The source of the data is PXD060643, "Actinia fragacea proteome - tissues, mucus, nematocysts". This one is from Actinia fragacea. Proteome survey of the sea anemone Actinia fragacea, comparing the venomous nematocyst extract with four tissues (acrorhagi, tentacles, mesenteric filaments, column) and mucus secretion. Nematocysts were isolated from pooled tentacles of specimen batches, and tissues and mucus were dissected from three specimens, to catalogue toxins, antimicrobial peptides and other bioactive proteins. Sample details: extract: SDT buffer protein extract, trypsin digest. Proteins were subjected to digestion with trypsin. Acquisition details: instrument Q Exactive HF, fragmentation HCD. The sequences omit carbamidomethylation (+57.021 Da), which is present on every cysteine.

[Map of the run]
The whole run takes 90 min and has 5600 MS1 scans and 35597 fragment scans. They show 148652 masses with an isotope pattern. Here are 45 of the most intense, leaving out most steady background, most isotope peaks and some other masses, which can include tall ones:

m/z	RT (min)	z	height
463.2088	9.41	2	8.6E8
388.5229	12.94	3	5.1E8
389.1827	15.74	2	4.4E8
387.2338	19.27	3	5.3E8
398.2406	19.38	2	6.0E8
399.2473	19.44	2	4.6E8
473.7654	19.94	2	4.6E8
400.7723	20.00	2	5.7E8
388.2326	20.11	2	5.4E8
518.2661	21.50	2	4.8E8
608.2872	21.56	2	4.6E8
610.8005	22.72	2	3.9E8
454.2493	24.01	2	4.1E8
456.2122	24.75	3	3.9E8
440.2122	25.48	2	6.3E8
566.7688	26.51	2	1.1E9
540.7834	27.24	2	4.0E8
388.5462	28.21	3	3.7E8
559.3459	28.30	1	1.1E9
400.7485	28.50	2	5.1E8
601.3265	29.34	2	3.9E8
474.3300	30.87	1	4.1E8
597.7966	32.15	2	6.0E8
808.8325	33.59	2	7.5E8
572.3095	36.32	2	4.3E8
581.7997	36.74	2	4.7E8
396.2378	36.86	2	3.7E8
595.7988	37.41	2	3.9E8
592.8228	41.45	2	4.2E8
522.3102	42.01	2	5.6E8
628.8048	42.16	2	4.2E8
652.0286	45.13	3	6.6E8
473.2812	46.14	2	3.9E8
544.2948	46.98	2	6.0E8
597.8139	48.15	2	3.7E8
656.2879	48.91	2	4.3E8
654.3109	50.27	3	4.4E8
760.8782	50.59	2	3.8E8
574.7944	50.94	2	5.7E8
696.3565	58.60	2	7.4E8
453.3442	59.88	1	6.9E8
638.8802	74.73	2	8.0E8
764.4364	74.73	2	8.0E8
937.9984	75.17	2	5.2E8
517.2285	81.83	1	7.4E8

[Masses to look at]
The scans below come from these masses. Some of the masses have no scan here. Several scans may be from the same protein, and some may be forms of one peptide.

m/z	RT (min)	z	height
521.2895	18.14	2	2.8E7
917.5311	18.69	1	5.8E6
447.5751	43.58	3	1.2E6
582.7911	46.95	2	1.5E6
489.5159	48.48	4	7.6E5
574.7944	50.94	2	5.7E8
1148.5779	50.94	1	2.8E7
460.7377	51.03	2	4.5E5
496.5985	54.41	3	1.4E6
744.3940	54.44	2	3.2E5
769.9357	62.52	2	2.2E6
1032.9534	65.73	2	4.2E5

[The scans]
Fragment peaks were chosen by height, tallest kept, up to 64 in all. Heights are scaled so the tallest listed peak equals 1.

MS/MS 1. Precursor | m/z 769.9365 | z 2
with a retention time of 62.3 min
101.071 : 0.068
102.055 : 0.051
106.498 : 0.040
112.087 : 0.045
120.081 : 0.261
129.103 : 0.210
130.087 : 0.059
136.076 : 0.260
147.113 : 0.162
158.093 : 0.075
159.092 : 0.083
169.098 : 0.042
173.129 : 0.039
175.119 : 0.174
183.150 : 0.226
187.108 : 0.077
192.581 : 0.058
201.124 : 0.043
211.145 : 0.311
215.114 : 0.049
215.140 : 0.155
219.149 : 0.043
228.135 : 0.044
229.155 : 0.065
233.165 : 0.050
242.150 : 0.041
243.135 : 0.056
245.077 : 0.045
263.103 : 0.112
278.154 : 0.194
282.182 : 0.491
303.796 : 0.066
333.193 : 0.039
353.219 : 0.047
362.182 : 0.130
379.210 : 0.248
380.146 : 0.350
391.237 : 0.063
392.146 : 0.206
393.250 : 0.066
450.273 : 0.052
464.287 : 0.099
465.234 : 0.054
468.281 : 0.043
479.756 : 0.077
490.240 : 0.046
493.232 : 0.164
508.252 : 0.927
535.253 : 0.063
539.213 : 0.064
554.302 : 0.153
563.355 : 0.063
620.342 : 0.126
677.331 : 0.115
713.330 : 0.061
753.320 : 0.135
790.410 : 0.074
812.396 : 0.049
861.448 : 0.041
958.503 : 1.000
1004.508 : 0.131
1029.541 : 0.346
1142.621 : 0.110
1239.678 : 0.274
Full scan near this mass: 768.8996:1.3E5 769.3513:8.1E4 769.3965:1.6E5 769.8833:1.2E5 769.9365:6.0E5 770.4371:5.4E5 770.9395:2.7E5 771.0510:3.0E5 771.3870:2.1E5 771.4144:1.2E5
Putative IDs:
1. VSLPLAPALAACEVK, probability 99%
Protein: Thymidine phosphorylase (LOC116289907, A0A6P8H8D9, Actinia tenebrosa)
Fragment ions:
101.071 : 0.068 = ?
102.055 : 0.051 = Imm-E
106.498 : 0.040 = ?
112.087 : 0.045 = ?
120.081 : 0.261 = ?
129.103 : 0.210 = y1-H2O
130.087 : 0.059 = y1-NH3
136.076 : 0.260 = ?
147.113 : 0.162 = y1
158.093 : 0.075 = ?
159.092 : 0.083 = ?
169.098 : 0.042 = b2-H2O
173.129 : 0.039 = ?
175.119 : 0.174 = ?
183.150 : 0.226 = ?
187.108 : 0.077 = b2
192.581 : 0.058 = ?
201.124 : 0.043 = ?
211.145 : 0.311 = ?
215.114 : 0.049 = ?
215.140 : 0.155 = ?
219.149 : 0.043 = ?
228.135 : 0.044 = ?
229.155 : 0.065 = y2-NH3
233.165 : 0.050 = ?
242.150 : 0.041 = ?
243.135 : 0.056 = ?
245.077 : 0.045 = ?
263.103 : 0.112 = ?
278.154 : 0.194 = ?
282.182 : 0.491 = b3-H2O
303.796 : 0.066 = ?
333.193 : 0.039 = ?
353.219 : 0.047 = LAPA internal
362.182 : 0.130 = ?
379.210 : 0.248 = ?
380.146 : 0.350 = ?
391.237 : 0.063 = ?
392.146 : 0.206 = ?
393.250 : 0.066 = ?
450.273 : 0.052 = PLAPA internal
464.287 : 0.099 = ?
465.234 : 0.054 = ?
468.281 : 0.043 = ?
479.756 : 0.077 = y9²⁺
490.240 : 0.046 = ?
493.232 : 0.164 = ?
508.252 : 0.927 = ?
535.253 : 0.063 = y4
539.213 : 0.064 = ?
554.302 : 0.153 = ?
563.355 : 0.063 = b6-H2O
620.342 : 0.126 = y12²⁺
677.331 : 0.115 = y6
713.330 : 0.061 = ?
753.320 : 0.135 = ?
790.410 : 0.074 = y7
812.396 : 0.049 = ?
861.448 : 0.041 = y8
958.503 : 1.000 = y9
1004.508 : 0.131 = ?
1029.541 : 0.346 = y10
1142.621 : 0.110 = y11
1239.678 : 0.274 = y12

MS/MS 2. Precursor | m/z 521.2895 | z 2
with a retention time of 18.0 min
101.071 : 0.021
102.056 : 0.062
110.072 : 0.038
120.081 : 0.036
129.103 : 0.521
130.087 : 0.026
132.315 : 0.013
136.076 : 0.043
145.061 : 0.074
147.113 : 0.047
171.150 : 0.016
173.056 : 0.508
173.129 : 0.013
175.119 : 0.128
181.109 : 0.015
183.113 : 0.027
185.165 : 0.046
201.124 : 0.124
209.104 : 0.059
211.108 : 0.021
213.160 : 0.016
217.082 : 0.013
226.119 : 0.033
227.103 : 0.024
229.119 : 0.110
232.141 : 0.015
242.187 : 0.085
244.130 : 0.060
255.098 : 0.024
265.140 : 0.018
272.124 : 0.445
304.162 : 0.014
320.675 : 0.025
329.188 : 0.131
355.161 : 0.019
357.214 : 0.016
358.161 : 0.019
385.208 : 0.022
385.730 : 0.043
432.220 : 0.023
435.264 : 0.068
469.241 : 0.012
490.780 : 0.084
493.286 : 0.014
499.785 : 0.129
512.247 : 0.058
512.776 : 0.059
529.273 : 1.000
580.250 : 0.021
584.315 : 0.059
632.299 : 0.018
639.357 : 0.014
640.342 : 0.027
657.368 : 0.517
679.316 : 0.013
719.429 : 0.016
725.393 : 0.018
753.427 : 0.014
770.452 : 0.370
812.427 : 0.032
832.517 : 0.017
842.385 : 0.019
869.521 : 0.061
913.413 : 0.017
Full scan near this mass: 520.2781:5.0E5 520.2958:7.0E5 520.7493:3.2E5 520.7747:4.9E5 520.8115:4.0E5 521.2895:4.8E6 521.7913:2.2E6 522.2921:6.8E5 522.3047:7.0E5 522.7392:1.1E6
Putative IDs:
1. (carb)-EVIKPQER, probability 90%
Protein: Integumentary mucin C.1-like (LOC116298803, A0A6P8IC48, Actinia tenebrosa)
Fragment ions:
101.071 : 0.021 = Imm-Q
102.056 : 0.062 = Imm-E
110.072 : 0.038 = ?
120.081 : 0.036 = ?
129.103 : 0.521 = ?
130.087 : 0.026 = ?
132.315 : 0.013 = ?
136.076 : 0.043 = ?
145.061 : 0.074 = a1
147.113 : 0.047 = ?
171.150 : 0.016 = ?
173.056 : 0.508 = b1
173.129 : 0.013 = ?
175.119 : 0.128 = y1
181.109 : 0.015 = ?
183.113 : 0.027 = ?
185.165 : 0.046 = VI-CO internal
201.124 : 0.124 = ?
209.104 : 0.059 = ?
211.108 : 0.021 = ?
213.160 : 0.016 = VI internal
217.082 : 0.013 = ?
226.119 : 0.033 = PQ internal
227.103 : 0.024 = ?
229.119 : 0.110 = ?
232.141 : 0.015 = ?
242.187 : 0.085 = IK internal
244.130 : 0.060 = a2
255.098 : 0.024 = ?
265.140 : 0.018 = y4²⁺
272.124 : 0.445 = b2
304.162 : 0.014 = y2
320.675 : 0.025 = y5-NH3²⁺
329.188 : 0.131 = y5²⁺
355.161 : 0.019 = PQE internal
357.214 : 0.016 = a3
358.161 : 0.019 = ?
385.208 : 0.022 = b3
385.730 : 0.043 = y6²⁺
432.220 : 0.023 = y3
435.264 : 0.068 = y7²⁺
469.241 : 0.012 = ?
490.780 : 0.084 = ?
493.286 : 0.014 = ?
499.785 : 0.129 = ?
512.247 : 0.058 = y4-NH3
512.776 : 0.059 = parent-NH3²⁺
529.273 : 1.000 = y4
580.250 : 0.021 = ?
584.315 : 0.059 = ?
632.299 : 0.018 = ?
639.357 : 0.014 = y5-H2O
640.342 : 0.027 = y5-NH3
657.368 : 0.517 = y5
679.316 : 0.013 = ?
719.429 : 0.016 = ?
725.393 : 0.018 = ?
753.427 : 0.014 = y6-NH3
770.452 : 0.370 = y6
812.427 : 0.032 = ?
832.517 : 0.017 = ?
842.385 : 0.019 = ?
869.521 : 0.061 = y7
913.413 : 0.017 = ?

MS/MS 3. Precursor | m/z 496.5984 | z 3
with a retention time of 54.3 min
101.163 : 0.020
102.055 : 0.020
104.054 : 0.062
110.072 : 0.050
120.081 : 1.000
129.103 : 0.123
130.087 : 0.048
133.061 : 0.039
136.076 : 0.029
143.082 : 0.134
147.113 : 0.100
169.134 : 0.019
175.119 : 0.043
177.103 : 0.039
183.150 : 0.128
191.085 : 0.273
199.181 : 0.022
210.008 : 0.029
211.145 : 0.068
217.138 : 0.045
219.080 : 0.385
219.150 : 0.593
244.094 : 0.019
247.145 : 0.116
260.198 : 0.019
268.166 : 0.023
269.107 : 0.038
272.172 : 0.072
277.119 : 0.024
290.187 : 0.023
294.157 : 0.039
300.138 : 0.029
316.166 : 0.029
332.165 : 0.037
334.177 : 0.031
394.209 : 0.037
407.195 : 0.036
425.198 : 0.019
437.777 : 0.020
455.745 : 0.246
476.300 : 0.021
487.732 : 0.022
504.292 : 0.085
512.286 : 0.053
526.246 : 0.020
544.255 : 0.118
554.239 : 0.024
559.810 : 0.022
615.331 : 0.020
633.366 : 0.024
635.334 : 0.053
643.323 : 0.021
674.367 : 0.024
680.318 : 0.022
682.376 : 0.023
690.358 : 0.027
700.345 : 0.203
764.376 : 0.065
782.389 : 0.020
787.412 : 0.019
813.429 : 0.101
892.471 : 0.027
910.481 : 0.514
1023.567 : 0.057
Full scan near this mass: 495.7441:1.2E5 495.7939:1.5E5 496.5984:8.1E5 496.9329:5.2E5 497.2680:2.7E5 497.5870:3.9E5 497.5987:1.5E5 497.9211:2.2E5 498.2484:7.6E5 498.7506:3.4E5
Putative IDs:
1. FVSMLPLGVHMEK, probability 99%
Protein: Integumentary mucin C.1-like (LOC116298803, A0A6P8IC48, Actinia tenebrosa)
Fragment ions:
101.163 : 0.020 = ?
102.055 : 0.020 = Imm-E
104.054 : 0.062 = Imm-M
110.072 : 0.050 = Imm-H
120.081 : 1.000 = Imm-F
129.103 : 0.123 = y1-H2O
130.087 : 0.048 = y1-NH3
133.061 : 0.039 = ?
136.076 : 0.029 = ?
143.082 : 0.134 = ?
147.113 : 0.100 = y1
169.134 : 0.019 = ?
175.119 : 0.043 = ?
177.103 : 0.039 = ?
183.150 : 0.128 = LP-CO internal
191.085 : 0.273 = SM-CO internal
199.181 : 0.022 = ?
210.008 : 0.029 = ?
211.145 : 0.068 = LP internal
217.138 : 0.045 = ?
219.080 : 0.385 = SM internal
219.150 : 0.593 = a2
244.094 : 0.019 = ?
247.145 : 0.116 = b2
260.198 : 0.019 = ?
268.166 : 0.023 = PLG internal
269.107 : 0.038 = HM internal
272.172 : 0.072 = ?
277.119 : 0.024 = ?
290.187 : 0.023 = ?
294.157 : 0.039 = GVH internal
300.138 : 0.029 = ?
316.166 : 0.029 = b3-H2O
332.165 : 0.037 = SML internal
334.177 : 0.031 = b3
394.209 : 0.037 = ?
407.195 : 0.036 = y3
425.198 : 0.019 = GVHM internal
437.777 : 0.020 = ?
455.745 : 0.246 = y8²⁺
476.300 : 0.021 = ?
487.732 : 0.022 = ?
504.292 : 0.085 = PLGVH internal
512.286 : 0.053 = y9²⁺
526.246 : 0.020 = y4-H2O
544.255 : 0.118 = y4
554.239 : 0.024 = ?
559.810 : 0.022 = ?
615.331 : 0.020 = ?
633.366 : 0.024 = ?
635.334 : 0.053 = PLGVHM internal
643.323 : 0.021 = y5
674.367 : 0.024 = ?
680.318 : 0.022 = ?
682.376 : 0.023 = ?
690.358 : 0.027 = ?
700.345 : 0.203 = y6
764.376 : 0.065 = ?
782.389 : 0.020 = ?
787.412 : 0.019 = ?
813.429 : 0.101 = y7
892.471 : 0.027 = y8-H2O
910.481 : 0.514 = y8
1023.567 : 0.057 = y9

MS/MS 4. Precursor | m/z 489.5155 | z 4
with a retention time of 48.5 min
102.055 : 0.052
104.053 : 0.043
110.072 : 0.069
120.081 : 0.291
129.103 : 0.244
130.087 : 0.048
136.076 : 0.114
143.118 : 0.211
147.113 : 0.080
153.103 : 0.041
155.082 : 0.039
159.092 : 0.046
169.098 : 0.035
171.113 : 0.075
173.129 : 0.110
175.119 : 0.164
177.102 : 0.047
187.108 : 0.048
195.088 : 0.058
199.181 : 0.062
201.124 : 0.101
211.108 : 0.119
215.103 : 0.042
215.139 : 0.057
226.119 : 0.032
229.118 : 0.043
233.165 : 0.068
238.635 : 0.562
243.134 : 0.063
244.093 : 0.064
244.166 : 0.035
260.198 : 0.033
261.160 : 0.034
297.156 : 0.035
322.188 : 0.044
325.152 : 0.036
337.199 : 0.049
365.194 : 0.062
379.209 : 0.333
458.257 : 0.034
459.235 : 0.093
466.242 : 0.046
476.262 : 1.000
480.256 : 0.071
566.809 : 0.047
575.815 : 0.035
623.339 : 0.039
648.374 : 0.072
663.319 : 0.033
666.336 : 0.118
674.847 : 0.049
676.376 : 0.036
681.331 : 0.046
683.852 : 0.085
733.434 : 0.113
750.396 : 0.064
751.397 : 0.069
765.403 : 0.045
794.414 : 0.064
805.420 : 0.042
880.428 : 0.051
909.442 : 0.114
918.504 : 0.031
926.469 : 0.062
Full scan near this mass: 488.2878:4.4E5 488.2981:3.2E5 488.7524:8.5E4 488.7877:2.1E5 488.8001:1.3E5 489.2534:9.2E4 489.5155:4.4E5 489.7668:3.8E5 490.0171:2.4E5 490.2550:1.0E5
Putative IDs:
1. GLGHTGGTLDKLESIPGFR, probability 99%
Protein: Thymidine phosphorylase (LOC116289907, A0A6P8H8D9, Actinia tenebrosa)
Fragment ions:
102.055 : 0.052 = Imm-E
104.053 : 0.043 = ?
110.072 : 0.069 = Imm-H
120.081 : 0.291 = Imm-F
129.103 : 0.244 = ?
130.087 : 0.048 = ?
136.076 : 0.114 = ?
143.118 : 0.211 = a2
147.113 : 0.080 = ?
153.103 : 0.041 = b2-H2O
155.082 : 0.039 = PG internal
159.092 : 0.046 = ?
169.098 : 0.035 = ?
171.113 : 0.075 = b2
173.129 : 0.110 = SI-CO internal
175.119 : 0.164 = y1
177.102 : 0.047 = ?
187.108 : 0.048 = ?
195.088 : 0.058 = GH internal
199.181 : 0.062 = ?
201.124 : 0.101 = SI internal
211.108 : 0.119 = ?
215.103 : 0.042 = ?
215.139 : 0.057 = TL internal
226.119 : 0.032 = ?
229.118 : 0.043 = LD internal
233.165 : 0.068 = ?
238.635 : 0.562 = y4²⁺
243.134 : 0.063 = LE internal
244.093 : 0.064 = ?
244.166 : 0.035 = ?
260.198 : 0.033 = ?
261.160 : 0.034 = ?
297.156 : 0.035 = ?
322.188 : 0.044 = y2
325.152 : 0.036 = ?
337.199 : 0.049 = a4
365.194 : 0.062 = b4
379.209 : 0.333 = y3
458.257 : 0.034 = ?
459.235 : 0.093 = y4-NH3
466.242 : 0.046 = b5
476.262 : 1.000 = y4
480.256 : 0.071 = ?
566.809 : 0.047 = b12-H2O²⁺
575.815 : 0.035 = b12²⁺
623.339 : 0.039 = ?
648.374 : 0.072 = ?
663.319 : 0.033 = b8-H2O
666.336 : 0.118 = ?
674.847 : 0.049 = b14-H2O²⁺
676.376 : 0.036 = y6
681.331 : 0.046 = b8
683.852 : 0.085 = b14²⁺
733.434 : 0.113 = ?
750.396 : 0.064 = ?
751.397 : 0.069 = ?
765.403 : 0.045 = ?
794.414 : 0.064 = b9
805.420 : 0.042 = y7
880.428 : 0.051 = ?
909.442 : 0.114 = b10
918.504 : 0.031 = y8
926.469 : 0.062 = ?

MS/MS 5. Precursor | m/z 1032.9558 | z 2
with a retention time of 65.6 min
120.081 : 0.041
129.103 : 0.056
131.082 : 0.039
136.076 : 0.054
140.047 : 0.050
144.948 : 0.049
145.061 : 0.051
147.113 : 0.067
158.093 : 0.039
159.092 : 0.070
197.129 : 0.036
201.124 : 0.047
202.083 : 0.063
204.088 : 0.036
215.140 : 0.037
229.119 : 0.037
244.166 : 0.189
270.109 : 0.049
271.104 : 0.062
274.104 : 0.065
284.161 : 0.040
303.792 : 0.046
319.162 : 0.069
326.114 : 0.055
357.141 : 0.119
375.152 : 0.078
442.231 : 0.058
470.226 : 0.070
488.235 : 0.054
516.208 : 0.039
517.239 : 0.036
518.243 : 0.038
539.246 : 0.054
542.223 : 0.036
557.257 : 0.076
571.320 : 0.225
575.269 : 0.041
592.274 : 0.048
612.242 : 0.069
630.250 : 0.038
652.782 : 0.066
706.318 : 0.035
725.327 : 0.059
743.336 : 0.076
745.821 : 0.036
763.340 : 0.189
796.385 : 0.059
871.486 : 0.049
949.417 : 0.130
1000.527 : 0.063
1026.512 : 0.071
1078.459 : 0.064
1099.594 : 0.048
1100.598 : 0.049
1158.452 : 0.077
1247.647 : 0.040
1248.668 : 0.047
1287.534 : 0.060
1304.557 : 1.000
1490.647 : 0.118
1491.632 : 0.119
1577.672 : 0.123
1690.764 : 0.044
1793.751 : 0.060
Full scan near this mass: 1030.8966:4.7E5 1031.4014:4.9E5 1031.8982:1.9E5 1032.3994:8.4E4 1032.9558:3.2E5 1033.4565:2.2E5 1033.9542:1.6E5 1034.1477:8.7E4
Putative IDs:
1. SGETLSWPEEWGNCIGDK, probability 99%
Protein: Thymidine phosphorylase (LOC116289907, A0A6P8H8D9, Actinia tenebrosa)
Fragment ions:
120.081 : 0.041 = ?
129.103 : 0.056 = y1-H2O
131.082 : 0.039 = ?
136.076 : 0.054 = ?
140.047 : 0.050 = ?
144.948 : 0.049 = ?
145.061 : 0.051 = b2
147.113 : 0.067 = y1
158.093 : 0.039 = ?
159.092 : 0.070 = Imm-W
197.129 : 0.036 = TL-H2O internal
201.124 : 0.047 = LS internal
202.083 : 0.063 = ?
204.088 : 0.036 = ?
215.140 : 0.037 = TL internal
229.119 : 0.037 = ?
244.166 : 0.189 = ?
270.109 : 0.049 = ?
271.104 : 0.062 = ?
274.104 : 0.065 = b3
284.161 : 0.040 = ?
303.792 : 0.046 = ?
319.162 : 0.069 = y3
326.114 : 0.055 = ?
357.141 : 0.119 = b4-H2O
375.152 : 0.078 = b4
442.231 : 0.058 = ?
470.226 : 0.070 = b5-H2O
488.235 : 0.054 = b5
516.208 : 0.039 = ?
517.239 : 0.036 = ?
518.243 : 0.038 = ?
539.246 : 0.054 = ?
542.223 : 0.036 = WPEE internal
557.257 : 0.076 = b6-H2O
571.320 : 0.225 = ?
575.269 : 0.041 = b6
592.274 : 0.048 = y5
612.242 : 0.069 = ?
630.250 : 0.038 = ?
652.782 : 0.066 = y11²⁺
706.318 : 0.035 = y6
725.327 : 0.059 = ?
743.336 : 0.076 = b7-H2O
745.821 : 0.036 = y12²⁺
763.340 : 0.189 = y7
796.385 : 0.059 = ?
871.486 : 0.049 = ?
949.417 : 0.130 = y8
1000.527 : 0.063 = ?
1026.512 : 0.071 = ?
1078.459 : 0.064 = y9
1099.594 : 0.048 = ?
1100.598 : 0.049 = ?
1158.452 : 0.077 = ?
1247.647 : 0.040 = ?
1248.668 : 0.047 = ?
1287.534 : 0.060 = y11-NH3
1304.557 : 1.000 = y11
1490.647 : 0.118 = y12
1491.632 : 0.119 = ?
1577.672 : 0.123 = y13
1690.764 : 0.044 = y14
1793.751 : 0.060 = ?

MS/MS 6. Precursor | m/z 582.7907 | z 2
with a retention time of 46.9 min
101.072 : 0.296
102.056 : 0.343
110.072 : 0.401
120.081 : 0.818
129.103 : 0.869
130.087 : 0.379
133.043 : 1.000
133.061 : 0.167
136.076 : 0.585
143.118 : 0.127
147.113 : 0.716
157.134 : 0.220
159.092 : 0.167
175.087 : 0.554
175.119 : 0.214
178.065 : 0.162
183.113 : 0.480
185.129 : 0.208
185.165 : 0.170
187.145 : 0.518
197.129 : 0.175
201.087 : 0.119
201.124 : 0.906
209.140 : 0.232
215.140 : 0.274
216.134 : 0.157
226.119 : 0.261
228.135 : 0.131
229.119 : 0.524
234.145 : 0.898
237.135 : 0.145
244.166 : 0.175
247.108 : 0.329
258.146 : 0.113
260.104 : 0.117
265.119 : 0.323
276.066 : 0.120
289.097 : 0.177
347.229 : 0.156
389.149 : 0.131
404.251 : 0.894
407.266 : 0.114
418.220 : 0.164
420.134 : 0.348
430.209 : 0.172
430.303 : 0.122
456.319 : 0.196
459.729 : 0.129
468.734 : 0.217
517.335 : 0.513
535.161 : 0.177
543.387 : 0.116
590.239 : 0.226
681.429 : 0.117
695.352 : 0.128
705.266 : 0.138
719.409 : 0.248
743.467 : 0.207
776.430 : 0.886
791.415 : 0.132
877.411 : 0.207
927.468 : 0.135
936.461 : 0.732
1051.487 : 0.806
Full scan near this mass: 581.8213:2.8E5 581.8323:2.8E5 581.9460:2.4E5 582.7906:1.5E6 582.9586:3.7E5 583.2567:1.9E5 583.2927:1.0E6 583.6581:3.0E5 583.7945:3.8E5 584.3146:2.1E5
Putative IDs:
1. LDCGW(ox)LGISK, probability 90%
Protein: Integumentary mucin C.1-like (LOC116298803, A0A6P8IC48, Actinia tenebrosa)
Fragment ions:
101.072 : 0.296 = ?
102.056 : 0.343 = ?
110.072 : 0.401 = ?
120.081 : 0.818 = ?
129.103 : 0.869 = y1-H2O
130.087 : 0.379 = y1-NH3
133.043 : 1.000 = Imm-C(cam)
133.061 : 0.167 = ?
136.076 : 0.585 = ?
143.118 : 0.127 = ?
147.113 : 0.716 = y1
157.134 : 0.220 = ?
159.092 : 0.167 = Imm-W
175.087 : 0.554 = ?
175.119 : 0.214 = ?
178.065 : 0.162 = ?
183.113 : 0.480 = ?
185.129 : 0.208 = ?
185.165 : 0.170 = ?
187.145 : 0.518 = ?
197.129 : 0.175 = ?
201.087 : 0.119 = ?
201.124 : 0.906 = a2
209.140 : 0.232 = ?
215.140 : 0.274 = ?
216.134 : 0.157 = y2-H2O
226.119 : 0.261 = ?
228.135 : 0.131 = ?
229.119 : 0.524 = b2
234.145 : 0.898 = y2
237.135 : 0.145 = ?
244.166 : 0.175 = ?
247.108 : 0.329 = ?
258.146 : 0.113 = GIS internal
260.104 : 0.117 = GW(ox) internal
265.119 : 0.323 = ?
276.066 : 0.120 = DC internal
289.097 : 0.177 = ?
347.229 : 0.156 = y3
389.149 : 0.131 = b3
404.251 : 0.894 = y4
407.266 : 0.114 = ?
418.220 : 0.164 = ?
420.134 : 0.348 = CGW(ox) internal
430.209 : 0.172 = GW(ox)LG internal
430.303 : 0.122 = ?
456.319 : 0.196 = ?
459.729 : 0.129 = y8-H2O²⁺
468.734 : 0.217 = y8²⁺
517.335 : 0.513 = y5
535.161 : 0.177 = DCGW(ox) internal
543.387 : 0.116 = ?
590.239 : 0.226 = ?
681.429 : 0.117 = ?
695.352 : 0.128 = ?
705.266 : 0.138 = ?
719.409 : 0.248 = y6
743.467 : 0.207 = ?
776.430 : 0.886 = y7
791.415 : 0.132 = ?
877.411 : 0.207 = ?
927.468 : 0.135 = ?
936.461 : 0.732 = y8
1051.487 : 0.806 = y9

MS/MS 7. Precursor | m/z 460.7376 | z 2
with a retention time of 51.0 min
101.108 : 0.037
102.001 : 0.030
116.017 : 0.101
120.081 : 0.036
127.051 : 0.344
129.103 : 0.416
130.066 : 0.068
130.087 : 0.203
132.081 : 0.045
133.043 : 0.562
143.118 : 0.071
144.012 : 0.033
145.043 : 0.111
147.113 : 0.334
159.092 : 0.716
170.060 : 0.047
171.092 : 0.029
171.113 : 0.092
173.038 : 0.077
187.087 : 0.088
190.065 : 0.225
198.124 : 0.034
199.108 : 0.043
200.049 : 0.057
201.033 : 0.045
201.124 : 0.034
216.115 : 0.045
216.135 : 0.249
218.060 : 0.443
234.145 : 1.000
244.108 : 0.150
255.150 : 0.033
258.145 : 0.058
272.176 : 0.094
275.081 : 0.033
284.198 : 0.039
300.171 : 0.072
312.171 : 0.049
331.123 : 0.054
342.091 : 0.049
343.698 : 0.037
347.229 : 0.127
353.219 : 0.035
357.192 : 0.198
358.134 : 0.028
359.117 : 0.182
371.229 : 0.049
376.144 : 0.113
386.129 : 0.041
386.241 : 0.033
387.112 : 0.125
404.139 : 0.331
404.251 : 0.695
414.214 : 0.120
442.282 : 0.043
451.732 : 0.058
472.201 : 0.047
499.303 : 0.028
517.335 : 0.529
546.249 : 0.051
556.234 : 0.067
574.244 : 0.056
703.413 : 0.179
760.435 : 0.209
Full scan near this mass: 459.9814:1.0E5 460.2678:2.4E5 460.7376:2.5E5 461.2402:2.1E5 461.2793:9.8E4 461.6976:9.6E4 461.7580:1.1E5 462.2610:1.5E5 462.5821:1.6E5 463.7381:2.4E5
Relative to scan 6, this peptide measures about 244.11 Da lighter. Recurring here: that scan's y1, y2, y3, y4 and y5.
Putative IDs:
1. CGWLGISK, probability 99%
Protein: Integumentary mucin C.1-like (LOC116298803, A0A6P8IC48, Actinia tenebrosa)
Fragment ions:
101.108 : 0.037 = Imm-K
102.001 : 0.030 = ?
116.017 : 0.101 = ?
120.081 : 0.036 = ?
127.051 : 0.344 = ?
129.103 : 0.416 = y1-H2O
130.066 : 0.068 = ?
130.087 : 0.203 = y1-NH3
132.081 : 0.045 = ?
133.043 : 0.562 = a1
143.118 : 0.071 = LG-CO internal
144.012 : 0.033 = ?
145.043 : 0.111 = ?
147.113 : 0.334 = y1
159.092 : 0.716 = Imm-W
170.060 : 0.047 = ?
171.092 : 0.029 = ?
171.113 : 0.092 = LG internal
173.038 : 0.077 = ?
187.087 : 0.088 = ?
190.065 : 0.225 = a2
198.124 : 0.034 = ?
199.108 : 0.043 = ?
200.049 : 0.057 = b2-H2O
201.033 : 0.045 = ?
201.124 : 0.034 = IS internal
216.115 : 0.045 = GW-CO internal
216.135 : 0.249 = y2-H2O
218.060 : 0.443 = b2
234.145 : 1.000 = y2
244.108 : 0.150 = GW internal
255.150 : 0.033 = ?
258.145 : 0.058 = GIS internal
272.176 : 0.094 = WL-CO internal
275.081 : 0.033 = ?
284.198 : 0.039 = LGI internal
300.171 : 0.072 = WL internal
312.171 : 0.049 = ?
331.123 : 0.054 = ?
342.091 : 0.049 = ?
343.698 : 0.037 = y6-NH3²⁺
347.229 : 0.127 = y3
353.219 : 0.035 = ?
357.192 : 0.198 = GWL internal
358.134 : 0.028 = ?
359.117 : 0.182 = ?
371.229 : 0.049 = LGIS internal
376.144 : 0.113 = a3
386.129 : 0.041 = b3-H2O
386.241 : 0.033 = y4-H2O
387.112 : 0.125 = ?
404.139 : 0.331 = b3
404.251 : 0.695 = y4
414.214 : 0.120 = GWLG internal
442.282 : 0.043 = ?
451.732 : 0.058 = parent-H2O²⁺
472.201 : 0.047 = ?
499.303 : 0.028 = ?
517.335 : 0.529 = y5
546.249 : 0.051 = a5
556.234 : 0.067 = b5-H2O
574.244 : 0.056 = b5
703.413 : 0.179 = y6
760.435 : 0.209 = y7

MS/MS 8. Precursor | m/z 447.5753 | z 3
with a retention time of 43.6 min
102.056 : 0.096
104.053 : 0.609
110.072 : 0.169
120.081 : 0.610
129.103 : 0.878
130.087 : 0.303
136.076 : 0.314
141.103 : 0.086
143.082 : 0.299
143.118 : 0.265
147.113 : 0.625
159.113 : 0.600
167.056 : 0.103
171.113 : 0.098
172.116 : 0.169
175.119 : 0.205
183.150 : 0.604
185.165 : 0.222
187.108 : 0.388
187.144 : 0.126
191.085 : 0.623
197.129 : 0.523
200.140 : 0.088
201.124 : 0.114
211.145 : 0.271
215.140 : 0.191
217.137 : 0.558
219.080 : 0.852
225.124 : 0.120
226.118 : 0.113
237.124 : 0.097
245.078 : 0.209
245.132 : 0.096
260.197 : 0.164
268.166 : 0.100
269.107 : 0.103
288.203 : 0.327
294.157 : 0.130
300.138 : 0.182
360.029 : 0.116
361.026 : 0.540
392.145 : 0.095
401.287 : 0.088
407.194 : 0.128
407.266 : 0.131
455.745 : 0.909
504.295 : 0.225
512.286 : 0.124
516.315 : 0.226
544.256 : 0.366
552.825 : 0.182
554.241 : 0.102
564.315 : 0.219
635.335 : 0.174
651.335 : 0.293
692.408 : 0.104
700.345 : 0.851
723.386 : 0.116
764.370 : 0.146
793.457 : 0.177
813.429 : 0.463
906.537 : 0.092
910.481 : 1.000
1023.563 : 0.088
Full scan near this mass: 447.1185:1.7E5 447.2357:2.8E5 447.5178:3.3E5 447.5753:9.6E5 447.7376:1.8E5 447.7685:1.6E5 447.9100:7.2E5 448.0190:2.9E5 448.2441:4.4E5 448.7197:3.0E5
Compared with scan 3, the neutral mass is about 147.07 Da lighter. Shared peaks include scan 3's y3, y4, y6, y7, y8, y8²⁺, y9 and y9²⁺. Moved by the same mass: scan 3's b3 to 187.108 (b2 here).
Putative IDs:
1. VSMLPLGVHMEK, probability 99%
Protein: Integumentary mucin C.1-like (LOC116298803, A0A6P8IC48, Actinia tenebrosa)
Fragment ions:
102.056 : 0.096 = Imm-E
104.053 : 0.609 = Imm-M
110.072 : 0.169 = Imm-H
120.081 : 0.610 = ?
129.103 : 0.878 = y1-H2O
130.087 : 0.303 = y1-NH3
136.076 : 0.314 = ?
141.103 : 0.086 = ?
143.082 : 0.299 = ?
143.118 : 0.265 = ?
147.113 : 0.625 = y1
159.113 : 0.600 = a2
167.056 : 0.103 = ?
171.113 : 0.098 = ?
172.116 : 0.169 = ?
175.119 : 0.205 = ?
183.150 : 0.604 = ?
185.165 : 0.222 = ?
187.108 : 0.388 = b2
187.144 : 0.126 = ?
191.085 : 0.623 = ?
197.129 : 0.523 = ?
200.140 : 0.088 = ?
201.124 : 0.114 = ?
211.145 : 0.271 = ?
215.140 : 0.191 = ?
217.137 : 0.558 = ?
219.080 : 0.852 = ?
225.124 : 0.120 = ?
226.118 : 0.113 = ?
237.124 : 0.097 = ?
245.078 : 0.209 = ?
245.132 : 0.096 = ?
260.197 : 0.164 = ?
268.166 : 0.100 = PLG internal
269.107 : 0.103 = ?
288.203 : 0.327 = ?
294.157 : 0.130 = GVH internal
300.138 : 0.182 = b3-H2O
360.029 : 0.116 = ?
361.026 : 0.540 = ?
392.145 : 0.095 = ?
401.287 : 0.088 = ?
407.194 : 0.128 = y3
407.266 : 0.131 = ?
455.745 : 0.909 = y8²⁺
504.295 : 0.225 = PLGVH internal
512.286 : 0.124 = y9²⁺
516.315 : 0.226 = ?
544.256 : 0.366 = y4
552.825 : 0.182 = ?
554.241 : 0.102 = ?
564.315 : 0.219 = ?
635.335 : 0.174 = PLGVHM internal
651.335 : 0.293 = ?
692.408 : 0.104 = ?
700.345 : 0.851 = y6
723.386 : 0.116 = ?
764.370 : 0.146 = ?
793.457 : 0.177 = ?
813.429 : 0.463 = y7
906.537 : 0.092 = ?
910.481 : 1.000 = y8
1023.563 : 0.088 = y9

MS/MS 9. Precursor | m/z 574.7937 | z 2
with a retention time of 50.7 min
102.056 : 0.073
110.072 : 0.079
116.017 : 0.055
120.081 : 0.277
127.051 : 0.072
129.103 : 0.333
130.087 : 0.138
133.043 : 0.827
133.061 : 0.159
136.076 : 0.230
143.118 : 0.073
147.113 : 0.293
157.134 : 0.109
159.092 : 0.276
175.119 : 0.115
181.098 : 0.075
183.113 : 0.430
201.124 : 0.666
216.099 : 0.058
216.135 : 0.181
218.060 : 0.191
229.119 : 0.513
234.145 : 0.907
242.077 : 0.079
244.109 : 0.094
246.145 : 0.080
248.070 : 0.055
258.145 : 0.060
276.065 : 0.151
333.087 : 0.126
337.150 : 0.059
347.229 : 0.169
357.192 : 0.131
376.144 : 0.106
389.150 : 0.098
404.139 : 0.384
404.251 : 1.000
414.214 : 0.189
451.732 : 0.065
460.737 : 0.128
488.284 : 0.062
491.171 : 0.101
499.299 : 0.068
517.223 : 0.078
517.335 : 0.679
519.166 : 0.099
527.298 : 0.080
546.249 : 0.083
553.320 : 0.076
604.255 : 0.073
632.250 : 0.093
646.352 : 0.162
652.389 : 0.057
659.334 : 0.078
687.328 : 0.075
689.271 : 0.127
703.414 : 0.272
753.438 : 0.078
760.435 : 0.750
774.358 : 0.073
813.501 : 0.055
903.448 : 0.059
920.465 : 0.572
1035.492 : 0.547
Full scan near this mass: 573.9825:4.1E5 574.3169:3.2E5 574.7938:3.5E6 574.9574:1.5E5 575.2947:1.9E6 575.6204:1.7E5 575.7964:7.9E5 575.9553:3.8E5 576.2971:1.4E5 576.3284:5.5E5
Relative to scan 6, the neutral mass is about 15.99 Da lighter. Recurring here: scan 6's b2, b3, y1, y2, y3, y4 and y5. Shifted by that mass, divided by the ion's charge: scan 6's y6 to 703.414, y7 to 760.435, y8 to 920.465, y8²⁺ to 460.737, y9 to 1035.492.
Putative IDs:
1. LDCGWLGISK, probability 99%
Protein: Integumentary mucin C.1-like (LOC116298803, A0A6P8IC48, Actinia tenebrosa)
Fragment ions:
102.056 : 0.073 = ?
110.072 : 0.079 = ?
116.017 : 0.055 = ?
120.081 : 0.277 = ?
127.051 : 0.072 = ?
129.103 : 0.333 = y1-H2O
130.087 : 0.138 = y1-NH3
133.043 : 0.827 = Imm-C(cam)
133.061 : 0.159 = ?
136.076 : 0.230 = ?
143.118 : 0.073 = ?
147.113 : 0.293 = y1
157.134 : 0.109 = ?
159.092 : 0.276 = Imm-W
175.119 : 0.115 = ?
181.098 : 0.075 = ?
183.113 : 0.430 = ?
201.124 : 0.666 = a2
216.099 : 0.058 = ?
216.135 : 0.181 = y2-H2O
218.060 : 0.191 = CG internal
229.119 : 0.513 = b2
234.145 : 0.907 = y2
242.077 : 0.079 = ?
244.109 : 0.094 = GW internal
246.145 : 0.080 = ?
248.070 : 0.055 = DC-CO internal
258.145 : 0.060 = GIS internal
276.065 : 0.151 = DC internal
333.087 : 0.126 = DCG internal
337.150 : 0.059 = ?
347.229 : 0.169 = y3
357.192 : 0.131 = GWL internal
376.144 : 0.106 = ?
389.150 : 0.098 = b3
404.139 : 0.384 = CGW internal
404.251 : 1.000 = y4
414.214 : 0.189 = GWLG internal
451.732 : 0.065 = y8-H2O²⁺
460.737 : 0.128 = y8²⁺
488.284 : 0.062 = ?
491.171 : 0.101 = ?
499.299 : 0.068 = ?
517.223 : 0.078 = CGWL internal
517.335 : 0.679 = y5
519.166 : 0.099 = DCGW internal
527.298 : 0.080 = ?
546.249 : 0.083 = ?
553.320 : 0.076 = ?
604.255 : 0.073 = a5
632.250 : 0.093 = b5
646.352 : 0.162 = ?
652.389 : 0.057 = ?
659.334 : 0.078 = ?
687.328 : 0.075 = ?
689.271 : 0.127 = ?
703.414 : 0.272 = y6
753.438 : 0.078 = ?
760.435 : 0.750 = y7
774.358 : 0.073 = ?
813.501 : 0.055 = ?
903.448 : 0.059 = y8-NH3
920.465 : 0.572 = y8
1035.492 : 0.547 = y9

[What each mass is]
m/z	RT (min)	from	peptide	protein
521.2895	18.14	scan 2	(carb)-EVIKPQER	Integumentary mucin C.1-like (A0A6P8IC48)
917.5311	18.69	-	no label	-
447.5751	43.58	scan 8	VSMLPLGVHMEK	Integumentary mucin C.1-like (A0A6P8IC48)
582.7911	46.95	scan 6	LDCGW(ox)LGISK	Integumentary mucin C.1-like (A0A6P8IC48)
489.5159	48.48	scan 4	GLGHTGGTLDKLESIPGFR	Thymidine phosphorylase (A0A6P8H8D9)
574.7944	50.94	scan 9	LDCGWLGISK	Integumentary mucin C.1-like (A0A6P8IC48)
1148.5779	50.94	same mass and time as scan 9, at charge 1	LDCGWLGISK	Integumentary mucin C.1-like (A0A6P8IC48)
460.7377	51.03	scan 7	CGWLGISK	Integumentary mucin C.1-like (A0A6P8IC48)
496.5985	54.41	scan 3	FVSMLPLGVHMEK	Integumentary mucin C.1-like (A0A6P8IC48)
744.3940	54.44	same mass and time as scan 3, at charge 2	FVSMLPLGVHMEK	Integumentary mucin C.1-like (A0A6P8IC48)
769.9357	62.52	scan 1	VSLPLAPALAACEVK	Thymidine phosphorylase (A0A6P8H8D9)
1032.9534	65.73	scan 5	SGETLSWPEEWGNCIGDK	Thymidine phosphorylase (A0A6P8H8D9)

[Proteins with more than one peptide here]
- Scans 1, 4 and 5: 3 peptides of Thymidine phosphorylase (LOC116289907, A0A6P8H8D9, Actinia tenebrosa). These scans cover residues 131-148, 158-172 and 180-198 of its 516 residues.
- Scans 2, 3, 6, 7, 8 and 9: 5 peptides of Integumentary mucin C.1-like (LOC116298803, A0A6P8IC48, Actinia tenebrosa). These scans cover residues 12-24 and 29-46 of its 184 residues.